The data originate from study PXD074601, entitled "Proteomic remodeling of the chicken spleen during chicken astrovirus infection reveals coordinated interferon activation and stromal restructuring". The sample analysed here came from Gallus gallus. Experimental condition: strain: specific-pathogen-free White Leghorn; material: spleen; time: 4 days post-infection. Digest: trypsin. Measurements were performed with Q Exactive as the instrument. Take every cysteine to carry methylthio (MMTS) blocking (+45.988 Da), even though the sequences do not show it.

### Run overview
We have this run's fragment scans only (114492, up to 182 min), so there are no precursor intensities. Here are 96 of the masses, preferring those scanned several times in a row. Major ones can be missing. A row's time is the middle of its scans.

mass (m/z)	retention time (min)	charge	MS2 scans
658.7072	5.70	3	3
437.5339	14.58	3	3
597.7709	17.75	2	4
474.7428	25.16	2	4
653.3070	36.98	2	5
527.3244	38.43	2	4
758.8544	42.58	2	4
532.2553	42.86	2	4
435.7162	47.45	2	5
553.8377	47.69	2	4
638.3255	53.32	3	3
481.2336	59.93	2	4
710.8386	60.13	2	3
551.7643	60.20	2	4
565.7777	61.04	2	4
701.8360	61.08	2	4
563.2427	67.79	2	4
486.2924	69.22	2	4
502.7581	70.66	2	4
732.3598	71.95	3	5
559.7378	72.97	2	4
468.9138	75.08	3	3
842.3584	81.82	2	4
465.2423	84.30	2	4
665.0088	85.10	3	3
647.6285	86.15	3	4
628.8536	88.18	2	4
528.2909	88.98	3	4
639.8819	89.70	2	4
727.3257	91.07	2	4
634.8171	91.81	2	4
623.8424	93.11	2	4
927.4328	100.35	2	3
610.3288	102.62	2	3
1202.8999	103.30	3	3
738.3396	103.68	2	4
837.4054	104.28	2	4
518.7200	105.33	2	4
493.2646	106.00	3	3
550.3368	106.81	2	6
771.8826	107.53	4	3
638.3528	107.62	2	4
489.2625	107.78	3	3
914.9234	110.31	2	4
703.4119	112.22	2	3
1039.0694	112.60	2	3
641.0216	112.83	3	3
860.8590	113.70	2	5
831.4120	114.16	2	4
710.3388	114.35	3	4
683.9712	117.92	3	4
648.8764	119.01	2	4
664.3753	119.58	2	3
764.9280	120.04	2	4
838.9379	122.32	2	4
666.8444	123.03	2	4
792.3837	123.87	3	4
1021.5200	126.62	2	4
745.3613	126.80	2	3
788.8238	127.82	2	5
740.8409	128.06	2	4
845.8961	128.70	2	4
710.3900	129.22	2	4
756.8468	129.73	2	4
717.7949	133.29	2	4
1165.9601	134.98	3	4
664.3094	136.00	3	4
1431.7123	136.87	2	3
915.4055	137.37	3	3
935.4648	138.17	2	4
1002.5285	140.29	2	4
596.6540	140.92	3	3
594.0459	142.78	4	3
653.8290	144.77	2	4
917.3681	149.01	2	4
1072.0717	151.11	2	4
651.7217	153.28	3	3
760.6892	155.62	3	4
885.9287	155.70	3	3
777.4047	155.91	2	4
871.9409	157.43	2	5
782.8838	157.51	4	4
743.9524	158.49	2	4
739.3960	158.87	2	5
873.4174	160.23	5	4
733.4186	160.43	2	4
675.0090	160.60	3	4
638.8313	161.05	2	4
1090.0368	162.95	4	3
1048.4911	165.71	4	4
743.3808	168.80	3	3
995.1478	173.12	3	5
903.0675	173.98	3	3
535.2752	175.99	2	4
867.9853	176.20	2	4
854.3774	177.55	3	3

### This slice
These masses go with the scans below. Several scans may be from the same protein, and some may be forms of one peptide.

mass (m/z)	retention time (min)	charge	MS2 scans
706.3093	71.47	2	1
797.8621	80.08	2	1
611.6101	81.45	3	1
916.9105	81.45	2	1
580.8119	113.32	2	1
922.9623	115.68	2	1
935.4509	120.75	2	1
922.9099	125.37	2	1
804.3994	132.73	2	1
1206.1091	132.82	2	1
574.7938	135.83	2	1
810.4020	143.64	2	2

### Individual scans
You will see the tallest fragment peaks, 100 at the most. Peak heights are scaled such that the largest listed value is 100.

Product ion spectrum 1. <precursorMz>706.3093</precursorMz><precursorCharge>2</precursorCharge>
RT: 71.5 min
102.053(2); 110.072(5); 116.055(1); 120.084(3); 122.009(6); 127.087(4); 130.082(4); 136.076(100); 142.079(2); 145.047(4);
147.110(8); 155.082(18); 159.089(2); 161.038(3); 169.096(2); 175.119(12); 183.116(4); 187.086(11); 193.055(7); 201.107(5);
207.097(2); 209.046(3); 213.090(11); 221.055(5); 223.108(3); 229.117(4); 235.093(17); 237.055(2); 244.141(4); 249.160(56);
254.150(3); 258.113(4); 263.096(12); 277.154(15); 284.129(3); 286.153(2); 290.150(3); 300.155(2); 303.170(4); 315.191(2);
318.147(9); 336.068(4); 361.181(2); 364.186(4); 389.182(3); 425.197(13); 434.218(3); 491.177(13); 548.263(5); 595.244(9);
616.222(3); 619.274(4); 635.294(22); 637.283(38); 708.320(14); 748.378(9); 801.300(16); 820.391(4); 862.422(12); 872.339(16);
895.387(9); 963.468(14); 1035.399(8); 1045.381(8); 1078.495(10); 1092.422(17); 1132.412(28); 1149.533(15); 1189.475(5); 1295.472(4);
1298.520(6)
Proposed sequence: LCADTNLSNMQR, 0.99
Peak annotations:
* 175.12 = y1
* 235.09 = a2
* 286.15 = y2-NH3
* 336.07 = internal-CAD
* 434.22 = y3
* 548.26 = y4
* 635.29 = y5
* 748.38 = y6
* 862.42 = y7
* 963.47 = y8
* 1078.50 = y9
* 1092.42 = b10-NH3
* 1149.53 = y10
* 1298.52 = y11

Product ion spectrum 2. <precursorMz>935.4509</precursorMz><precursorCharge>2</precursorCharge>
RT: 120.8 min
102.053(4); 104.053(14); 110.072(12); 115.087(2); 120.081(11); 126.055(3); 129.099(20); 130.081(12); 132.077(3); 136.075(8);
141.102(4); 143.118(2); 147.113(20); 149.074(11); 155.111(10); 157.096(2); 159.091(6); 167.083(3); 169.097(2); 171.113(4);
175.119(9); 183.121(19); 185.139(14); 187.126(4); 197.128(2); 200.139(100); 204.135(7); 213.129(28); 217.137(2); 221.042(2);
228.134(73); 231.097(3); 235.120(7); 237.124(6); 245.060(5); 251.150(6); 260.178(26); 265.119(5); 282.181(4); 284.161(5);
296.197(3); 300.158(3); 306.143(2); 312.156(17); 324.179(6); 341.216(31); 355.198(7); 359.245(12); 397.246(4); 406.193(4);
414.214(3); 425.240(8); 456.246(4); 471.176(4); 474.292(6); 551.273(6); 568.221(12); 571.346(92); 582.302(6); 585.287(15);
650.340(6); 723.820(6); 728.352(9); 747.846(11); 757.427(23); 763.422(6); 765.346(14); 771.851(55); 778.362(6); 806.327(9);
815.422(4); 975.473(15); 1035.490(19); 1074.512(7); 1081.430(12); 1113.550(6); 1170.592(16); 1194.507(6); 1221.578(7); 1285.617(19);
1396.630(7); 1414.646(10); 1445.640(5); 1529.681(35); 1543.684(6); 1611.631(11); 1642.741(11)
Proposed sequence: NLIDEDGNNQWPDVLK, 0.99
Peak annotations:
* 147.11 = y1
* 159.09 = immonium W
* 200.14 = a2
* 228.13 = b2
* 312.16 = internal-PDV
* 341.22 = b3
* 425.24 = internal-PDVL
* 456.25 = b4
* 474.29 = y4
* 571.35 = y5
* 585.29 = b5
* 757.43 = y6
* 765.35 = y13++
* 1170.59 = y10
* 1285.62 = y11
* 1396.63 = b12
* 1414.65 = y12
* 1529.68 = y13

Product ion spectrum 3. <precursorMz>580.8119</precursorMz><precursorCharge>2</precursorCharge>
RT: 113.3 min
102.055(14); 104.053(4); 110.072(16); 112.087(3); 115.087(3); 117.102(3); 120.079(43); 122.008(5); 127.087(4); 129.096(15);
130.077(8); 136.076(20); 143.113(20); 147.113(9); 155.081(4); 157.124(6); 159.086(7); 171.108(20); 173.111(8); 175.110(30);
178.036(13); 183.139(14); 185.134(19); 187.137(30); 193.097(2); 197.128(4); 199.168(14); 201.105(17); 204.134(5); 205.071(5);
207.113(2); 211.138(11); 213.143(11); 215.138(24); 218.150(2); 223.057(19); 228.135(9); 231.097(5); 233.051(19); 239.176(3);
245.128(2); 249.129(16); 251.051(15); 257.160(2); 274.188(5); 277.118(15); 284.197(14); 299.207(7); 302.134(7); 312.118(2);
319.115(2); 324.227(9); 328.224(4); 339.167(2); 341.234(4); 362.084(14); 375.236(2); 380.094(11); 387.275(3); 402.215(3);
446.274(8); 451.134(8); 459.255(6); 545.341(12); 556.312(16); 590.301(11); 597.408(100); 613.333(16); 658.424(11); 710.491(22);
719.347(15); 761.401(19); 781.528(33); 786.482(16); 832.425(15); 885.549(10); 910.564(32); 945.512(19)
Proposed sequence: CTEALPLLVR, 0.99
Peak annotations:
* 102.06 = immonium E
* 112.09 = immonium R-NH3
* 122.01 = a1
* 223.06 = a2
* 251.05 = b2
* 257.16 = y2-NH3
* 274.19 = y2
* 299.21 = y5++
* 302.13 = internal-TEA
* 324.23 = internal-LPL
* 362.08 = b3-H2O
* 380.09 = b3
* 387.28 = y3
* 451.13 = b4
* 597.41 = y5
* 710.49 = y6
* 781.53 = y7
* 910.56 = y8

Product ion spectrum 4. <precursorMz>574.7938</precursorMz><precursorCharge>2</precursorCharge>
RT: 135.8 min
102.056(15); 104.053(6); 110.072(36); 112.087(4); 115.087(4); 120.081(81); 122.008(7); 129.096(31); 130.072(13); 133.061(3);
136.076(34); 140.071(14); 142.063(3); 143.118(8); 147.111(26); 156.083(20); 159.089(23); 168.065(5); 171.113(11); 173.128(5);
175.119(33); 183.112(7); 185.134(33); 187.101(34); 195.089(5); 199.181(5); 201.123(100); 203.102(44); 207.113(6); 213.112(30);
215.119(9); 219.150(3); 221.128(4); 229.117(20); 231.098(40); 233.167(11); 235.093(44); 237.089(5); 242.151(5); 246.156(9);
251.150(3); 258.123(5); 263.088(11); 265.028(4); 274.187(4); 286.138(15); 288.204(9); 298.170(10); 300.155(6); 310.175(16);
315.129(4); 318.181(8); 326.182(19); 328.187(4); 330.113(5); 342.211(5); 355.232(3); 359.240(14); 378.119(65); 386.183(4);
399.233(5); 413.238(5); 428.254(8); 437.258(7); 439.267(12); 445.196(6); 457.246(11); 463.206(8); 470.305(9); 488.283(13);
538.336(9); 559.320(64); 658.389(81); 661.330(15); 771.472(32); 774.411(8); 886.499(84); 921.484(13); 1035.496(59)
Proposed sequence: ICDIVAELAR, 0.99
Peak annotations:
* 102.06 = immonium E
* 112.09 = immonium R-NH3
* 175.12 = y1
* 235.09 = a2
* 246.16 = y2
* 263.09 = b2
* 300.16 = internal-VAE
* 328.19 = internal-DIV
* 342.21 = y3-NH3
* 359.24 = y3
* 378.12 = b3
* 413.24 = internal-IVAE
* 488.28 = y4
* 559.32 = y5
* 658.39 = y6
* 771.47 = y7
* 886.50 = y8
* 1035.50 = y9

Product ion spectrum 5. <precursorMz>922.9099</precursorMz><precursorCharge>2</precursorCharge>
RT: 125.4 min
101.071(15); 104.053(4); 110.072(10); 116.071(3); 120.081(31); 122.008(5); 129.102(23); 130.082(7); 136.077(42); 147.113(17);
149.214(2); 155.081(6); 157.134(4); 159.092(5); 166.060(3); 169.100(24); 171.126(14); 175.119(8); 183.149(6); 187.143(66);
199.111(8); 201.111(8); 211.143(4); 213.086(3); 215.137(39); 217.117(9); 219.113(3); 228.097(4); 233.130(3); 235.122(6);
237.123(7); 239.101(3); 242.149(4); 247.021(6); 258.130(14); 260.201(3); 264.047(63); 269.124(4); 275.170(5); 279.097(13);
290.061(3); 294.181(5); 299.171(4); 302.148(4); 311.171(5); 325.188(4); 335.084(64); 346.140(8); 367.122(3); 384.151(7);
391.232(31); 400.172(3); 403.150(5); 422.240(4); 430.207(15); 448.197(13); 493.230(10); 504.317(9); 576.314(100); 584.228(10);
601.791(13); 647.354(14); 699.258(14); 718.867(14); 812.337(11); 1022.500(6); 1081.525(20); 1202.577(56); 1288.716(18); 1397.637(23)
Proposed sequence: CNAIGQMATDFAPGFQK, 0.99
Peak annotations:
* 101.07 = immonium Q
* 104.05 = immonium M
* 120.08 = immonium F
* 122.01 = a1
* 129.10 = y1-H2O
* 147.11 = y1
* 242.15 = internal-AIG
* 247.02 = b2-NH3
* 264.05 = b2
* 275.17 = y2
* 299.17 = internal-NAI
* 302.15 = internal-PGF
* 335.08 = b3
* 422.24 = y3
* 430.21 = internal-PGFQ
* 576.31 = y5
* 647.35 = y6
* 1081.53 = y10
* 1397.64 = y13

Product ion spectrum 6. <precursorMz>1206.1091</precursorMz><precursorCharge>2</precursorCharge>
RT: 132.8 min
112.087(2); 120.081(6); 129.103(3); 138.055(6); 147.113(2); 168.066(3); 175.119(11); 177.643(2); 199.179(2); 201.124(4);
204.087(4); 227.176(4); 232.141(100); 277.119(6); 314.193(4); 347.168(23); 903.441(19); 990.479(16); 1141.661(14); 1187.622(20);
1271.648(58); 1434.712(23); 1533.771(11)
Proposed sequence: LLSSAFEEVYPALSPDDQTSLK selected as M+1, 0.90
Peak annotations:
* 120.08 = immonium F
* 129.10 = y1-H2O
* 147.11 = y1
* 199.18 = a2
* 201.12 = internal-LS
* 227.18 = b2
* 277.12 = internal-FE
* 903.44 = y8
* 990.48 = y9
* 1271.65 = y12
* 1434.71 = y13
* 1533.77 = y14

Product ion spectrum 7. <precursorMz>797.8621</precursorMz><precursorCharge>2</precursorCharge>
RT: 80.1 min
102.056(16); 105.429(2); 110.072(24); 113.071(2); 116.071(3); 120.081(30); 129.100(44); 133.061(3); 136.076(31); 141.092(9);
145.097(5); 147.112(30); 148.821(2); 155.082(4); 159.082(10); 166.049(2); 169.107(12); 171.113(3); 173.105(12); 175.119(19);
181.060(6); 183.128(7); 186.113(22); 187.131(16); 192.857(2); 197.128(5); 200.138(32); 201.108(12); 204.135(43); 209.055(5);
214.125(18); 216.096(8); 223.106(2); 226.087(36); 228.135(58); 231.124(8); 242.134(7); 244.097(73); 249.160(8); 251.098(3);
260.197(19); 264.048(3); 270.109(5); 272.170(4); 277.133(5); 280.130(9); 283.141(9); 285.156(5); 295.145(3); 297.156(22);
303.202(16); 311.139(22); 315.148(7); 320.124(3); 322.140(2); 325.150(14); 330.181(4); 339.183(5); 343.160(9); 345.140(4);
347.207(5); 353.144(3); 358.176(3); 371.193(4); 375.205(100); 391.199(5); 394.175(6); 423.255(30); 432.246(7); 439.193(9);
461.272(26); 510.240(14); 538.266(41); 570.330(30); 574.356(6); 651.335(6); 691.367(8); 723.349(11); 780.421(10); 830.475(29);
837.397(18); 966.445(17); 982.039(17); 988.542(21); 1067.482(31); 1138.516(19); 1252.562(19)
Proposed sequence: ENVNATENCISAVGK, 0.99
Peak annotations:
* 102.06 = a1
* 147.11 = y1
* 204.14 = y2
* 216.10 = a2
* 228.14 = internal-AVG
* 244.10 = b2
* 285.16 = internal-VNA
* 303.20 = y3
* 325.15 = b3-H2O
* 343.16 = b3
* 345.14 = internal-TEN
* 439.19 = b4-H2O
* 461.27 = y5
* 574.36 = y6
* 723.35 = y7
* 837.40 = y8
* 966.45 = y9
* 1067.48 = y10
* 1138.52 = y11
* 1252.56 = y12

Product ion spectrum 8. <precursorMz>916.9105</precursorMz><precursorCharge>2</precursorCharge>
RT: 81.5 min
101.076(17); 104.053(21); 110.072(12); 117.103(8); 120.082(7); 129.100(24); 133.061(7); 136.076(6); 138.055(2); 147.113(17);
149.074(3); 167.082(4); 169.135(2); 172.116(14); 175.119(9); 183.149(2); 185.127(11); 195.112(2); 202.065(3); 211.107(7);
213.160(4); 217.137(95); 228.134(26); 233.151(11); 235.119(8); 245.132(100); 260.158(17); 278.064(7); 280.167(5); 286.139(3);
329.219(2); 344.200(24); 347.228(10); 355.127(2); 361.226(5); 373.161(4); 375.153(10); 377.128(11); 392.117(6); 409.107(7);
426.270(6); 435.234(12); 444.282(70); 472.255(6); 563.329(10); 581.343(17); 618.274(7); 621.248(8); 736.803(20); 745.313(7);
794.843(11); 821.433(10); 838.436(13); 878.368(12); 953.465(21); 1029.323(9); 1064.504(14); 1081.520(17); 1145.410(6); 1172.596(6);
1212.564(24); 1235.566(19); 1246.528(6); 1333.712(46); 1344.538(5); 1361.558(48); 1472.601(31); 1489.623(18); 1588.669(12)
Proposed sequence: MLVQCMQDQEHPSIK, 0.99
Peak annotations:
* 104.05 = immonium M
* 110.07 = immonium H
* 147.11 = y1
* 213.16 = internal-LV
* 217.14 = a2
* 228.13 = internal-VQ
* 235.12 = internal-HP
* 245.13 = b2
* 278.06 = internal-QC
* 329.22 = y3-H2O
* 344.20 = b3
* 347.23 = y3
* 377.13 = internal-VQC
* 426.27 = y4-H2O
* 435.23 = internal-HPSI
* 444.28 = y4
* 472.26 = b4
* 563.33 = y5-H2O
* 581.34 = y5
* 621.25 = b5
* 736.80 = y12-NH3++
* 745.31 = y12++
* 794.84 = y13++
* 838.44 = y7
* 953.47 = y8
* 1064.50 = y9-NH3
* 1081.52 = y9
* 1212.56 = y10
* 1344.54 = y11-NH3
* 1361.56 = y11
* 1472.60 = y12-NH3
* 1489.62 = y12
* 1588.67 = y13

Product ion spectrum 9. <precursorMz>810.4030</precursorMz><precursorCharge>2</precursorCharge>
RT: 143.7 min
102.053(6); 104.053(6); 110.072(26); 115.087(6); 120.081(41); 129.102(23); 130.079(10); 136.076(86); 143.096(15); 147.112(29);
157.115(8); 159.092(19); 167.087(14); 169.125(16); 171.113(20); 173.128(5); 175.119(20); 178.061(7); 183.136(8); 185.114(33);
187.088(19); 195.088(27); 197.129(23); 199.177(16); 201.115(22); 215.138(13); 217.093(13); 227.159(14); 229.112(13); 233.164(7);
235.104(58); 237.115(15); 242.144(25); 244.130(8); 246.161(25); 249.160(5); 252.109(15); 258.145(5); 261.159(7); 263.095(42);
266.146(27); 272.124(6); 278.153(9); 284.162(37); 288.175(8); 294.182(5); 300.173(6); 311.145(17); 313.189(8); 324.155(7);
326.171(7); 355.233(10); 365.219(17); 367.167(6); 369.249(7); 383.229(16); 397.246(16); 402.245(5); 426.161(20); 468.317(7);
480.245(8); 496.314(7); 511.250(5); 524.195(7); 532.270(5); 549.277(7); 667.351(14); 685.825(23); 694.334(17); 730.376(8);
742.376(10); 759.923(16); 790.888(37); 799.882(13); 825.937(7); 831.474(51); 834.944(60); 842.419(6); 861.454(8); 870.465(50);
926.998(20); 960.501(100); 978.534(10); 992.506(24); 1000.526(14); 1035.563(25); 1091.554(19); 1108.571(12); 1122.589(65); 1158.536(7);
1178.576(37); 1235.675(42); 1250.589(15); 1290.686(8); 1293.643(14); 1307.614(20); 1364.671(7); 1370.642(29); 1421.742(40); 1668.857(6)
Proposed sequence: VAAAESMPLLLECAR, 0.90
Peak annotations:
* 104.05 = immonium M
* 171.11 = b2
* 175.12 = y1
* 313.19 = b4
* 511.25 = b6-H2O
* 524.20 = y4
* 960.50 = y8
* 1091.55 = y9
* 1178.58 = y10
* 1307.61 = y11

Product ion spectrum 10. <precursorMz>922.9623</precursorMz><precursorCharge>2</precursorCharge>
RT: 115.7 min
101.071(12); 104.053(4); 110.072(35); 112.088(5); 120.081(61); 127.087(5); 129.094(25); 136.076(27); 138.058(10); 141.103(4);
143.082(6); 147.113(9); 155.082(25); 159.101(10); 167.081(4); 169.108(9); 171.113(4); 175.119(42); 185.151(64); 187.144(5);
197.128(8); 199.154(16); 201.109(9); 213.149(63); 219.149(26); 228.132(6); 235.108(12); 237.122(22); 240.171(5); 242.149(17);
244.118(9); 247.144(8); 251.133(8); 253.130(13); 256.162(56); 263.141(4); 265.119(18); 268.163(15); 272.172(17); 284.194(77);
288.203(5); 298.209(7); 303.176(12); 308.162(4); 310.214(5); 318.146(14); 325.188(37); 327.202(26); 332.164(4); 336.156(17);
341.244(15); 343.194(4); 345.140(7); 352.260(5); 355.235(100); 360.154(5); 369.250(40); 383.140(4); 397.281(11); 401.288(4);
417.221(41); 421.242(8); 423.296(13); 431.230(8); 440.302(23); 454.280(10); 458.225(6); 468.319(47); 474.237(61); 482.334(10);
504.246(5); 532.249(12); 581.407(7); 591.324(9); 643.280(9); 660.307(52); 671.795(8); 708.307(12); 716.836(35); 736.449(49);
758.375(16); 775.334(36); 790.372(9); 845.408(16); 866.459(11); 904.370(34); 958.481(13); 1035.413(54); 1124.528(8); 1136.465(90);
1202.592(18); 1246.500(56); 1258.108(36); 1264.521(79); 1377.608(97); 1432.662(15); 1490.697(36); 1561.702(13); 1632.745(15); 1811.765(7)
Proposed sequence: VIAALLQTMEDQDNQR, 0.99
Peak annotations:
* 101.07 = immonium Q
* 104.05 = immonium M
* 112.09 = immonium R-NH3
* 143.08 = internal-AA
* 175.12 = y1
* 242.15 = internal-LQ
* 284.19 = b3
* 303.18 = y2
* 355.24 = b4
* 369.25 = internal-IAAL
* 417.22 = y3
* 468.32 = b5
* 474.24 = internal-LQTM
* 532.25 = y4
* 581.41 = b6
* 643.28 = y5-NH3
* 660.31 = y5
* 775.33 = y6
* 904.37 = y7
* 1035.41 = y8
* 1136.47 = y9
* 1246.50 = y10-H2O
* 1264.52 = y10
* 1377.61 = y11
* 1490.70 = y12
* 1632.75 = y14

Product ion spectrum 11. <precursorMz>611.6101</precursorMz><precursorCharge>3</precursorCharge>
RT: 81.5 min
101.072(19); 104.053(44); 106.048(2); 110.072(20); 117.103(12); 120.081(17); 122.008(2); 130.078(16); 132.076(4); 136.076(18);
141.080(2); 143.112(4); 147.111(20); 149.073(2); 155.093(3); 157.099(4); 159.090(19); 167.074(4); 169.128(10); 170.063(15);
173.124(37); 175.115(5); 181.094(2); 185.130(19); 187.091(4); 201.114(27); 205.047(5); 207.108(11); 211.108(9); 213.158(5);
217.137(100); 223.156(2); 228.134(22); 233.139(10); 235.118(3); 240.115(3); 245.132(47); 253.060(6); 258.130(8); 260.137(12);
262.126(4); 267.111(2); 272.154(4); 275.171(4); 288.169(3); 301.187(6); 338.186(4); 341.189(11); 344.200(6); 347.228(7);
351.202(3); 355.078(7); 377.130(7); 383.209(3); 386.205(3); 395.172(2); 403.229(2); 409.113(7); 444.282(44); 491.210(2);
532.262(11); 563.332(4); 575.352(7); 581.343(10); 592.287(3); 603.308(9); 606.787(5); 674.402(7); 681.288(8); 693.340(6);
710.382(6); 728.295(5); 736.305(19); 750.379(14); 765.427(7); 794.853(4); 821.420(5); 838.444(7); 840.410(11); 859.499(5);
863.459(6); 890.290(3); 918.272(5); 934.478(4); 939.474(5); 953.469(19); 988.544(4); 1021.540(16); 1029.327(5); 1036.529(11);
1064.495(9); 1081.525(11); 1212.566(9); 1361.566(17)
The same neutral mass as scan 8, in a different charge state and at about the same time. Shared peaks include scan 8's y4, y5, y7, y8, y9, y10, y11 and y13++.
Proposed sequence: MLVQCMQDQEHPSIK, 0.99
Peak annotations:
* 101.07 = immonium Q
* 104.05 = immonium M
* 110.07 = immonium H
* 147.11 = y1
* 213.16 = internal-LV
* 217.14 = a2
* 228.13 = internal-VQ
* 235.12 = internal-HP
* 245.13 = b2
* 267.11 = internal-EH
* 344.20 = b3
* 347.23 = y3
* 377.13 = internal-VQC
* 444.28 = y4
* 532.26 = y9-H2O++
* 563.33 = y5-H2O
* 581.34 = y5
* 606.79 = y10++
* 681.29 = y11++
* 710.38 = y6
* 736.31 = y12-H2O++
* 794.85 = y13++
* 821.42 = y7-NH3
* 838.44 = y7
* 953.47 = y8
* 1064.50 = y9-NH3
* 1081.53 = y9
* 1212.57 = y10
* 1361.57 = y11

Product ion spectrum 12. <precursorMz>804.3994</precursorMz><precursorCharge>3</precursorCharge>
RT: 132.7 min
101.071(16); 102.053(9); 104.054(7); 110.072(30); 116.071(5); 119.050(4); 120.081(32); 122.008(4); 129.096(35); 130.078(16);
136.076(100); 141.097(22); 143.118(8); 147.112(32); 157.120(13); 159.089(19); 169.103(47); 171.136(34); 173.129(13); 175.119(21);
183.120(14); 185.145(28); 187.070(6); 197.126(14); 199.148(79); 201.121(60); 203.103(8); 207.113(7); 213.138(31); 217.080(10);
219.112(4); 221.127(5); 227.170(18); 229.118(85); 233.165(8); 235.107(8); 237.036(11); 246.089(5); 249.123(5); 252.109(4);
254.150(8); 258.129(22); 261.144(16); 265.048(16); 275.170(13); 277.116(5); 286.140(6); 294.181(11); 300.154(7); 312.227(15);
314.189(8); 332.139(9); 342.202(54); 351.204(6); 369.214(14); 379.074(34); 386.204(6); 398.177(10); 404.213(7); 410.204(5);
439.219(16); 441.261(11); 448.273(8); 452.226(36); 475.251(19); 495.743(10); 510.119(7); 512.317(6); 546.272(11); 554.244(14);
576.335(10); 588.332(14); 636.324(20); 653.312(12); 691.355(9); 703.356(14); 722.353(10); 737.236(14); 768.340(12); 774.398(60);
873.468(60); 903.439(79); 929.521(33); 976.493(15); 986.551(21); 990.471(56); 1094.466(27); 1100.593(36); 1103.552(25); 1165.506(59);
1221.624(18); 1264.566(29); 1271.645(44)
Proposed sequence: LLSSAFEEVYPALSPDDQTSLK selected as M+1, 0.90
Peak annotations:
* 101.07 = immonium Q
* 102.05 = immonium E
* 120.08 = immonium F
* 136.08 = immonium Y
* 147.11 = y1
* 369.21 = internal-PALS
* 448.27 = y4
* 452.23 = y8++
* 495.74 = y9++
* 576.34 = y5
* 636.32 = y12++
* 691.36 = y6
* 903.44 = y8
* 976.49 = b9
* 990.47 = y9
* 1103.55 = y10
* 1271.65 = y12

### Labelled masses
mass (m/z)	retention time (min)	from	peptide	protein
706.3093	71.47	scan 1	LCADTNLSNMQR	IPO5
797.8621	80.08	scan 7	ENVNATENCISAVGK	IPO5
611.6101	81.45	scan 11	MLVQCMQDQEHPSIK	IPO5
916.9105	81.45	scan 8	MLVQCMQDQEHPSIK	IPO5
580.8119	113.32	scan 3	CTEALPLLVR	IPO5
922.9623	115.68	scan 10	VIAALLQTMEDQDNQR	IPO5
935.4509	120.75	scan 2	NLIDEDGNNQWPDVLK	IPO5
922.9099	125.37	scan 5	CNAIGQMATDFAPGFQK	IPO5
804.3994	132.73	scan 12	LLSSAFEEVYPALSPDDQTSLK selected as M+1	IPO5
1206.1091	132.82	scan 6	LLSSAFEEVYPALSPDDQTSLK selected as M+1	IPO5
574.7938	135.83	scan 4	ICDIVAELAR	IPO5
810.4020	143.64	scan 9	VAAAESMPLLLECAR	IPO5

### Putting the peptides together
- Scans 1, 2, 3, 4, 5, 6, 7, 8, 9, 10, 11 and 12: 10 peptides of Importin-5 (IPO5, A0A8V0XP15). These scans cover residues 131-152, 171-196, 238-252, 327-338, 482-498, 504-519, 783-797, 1006-1015 and 1026-1040 of its 1159 residues.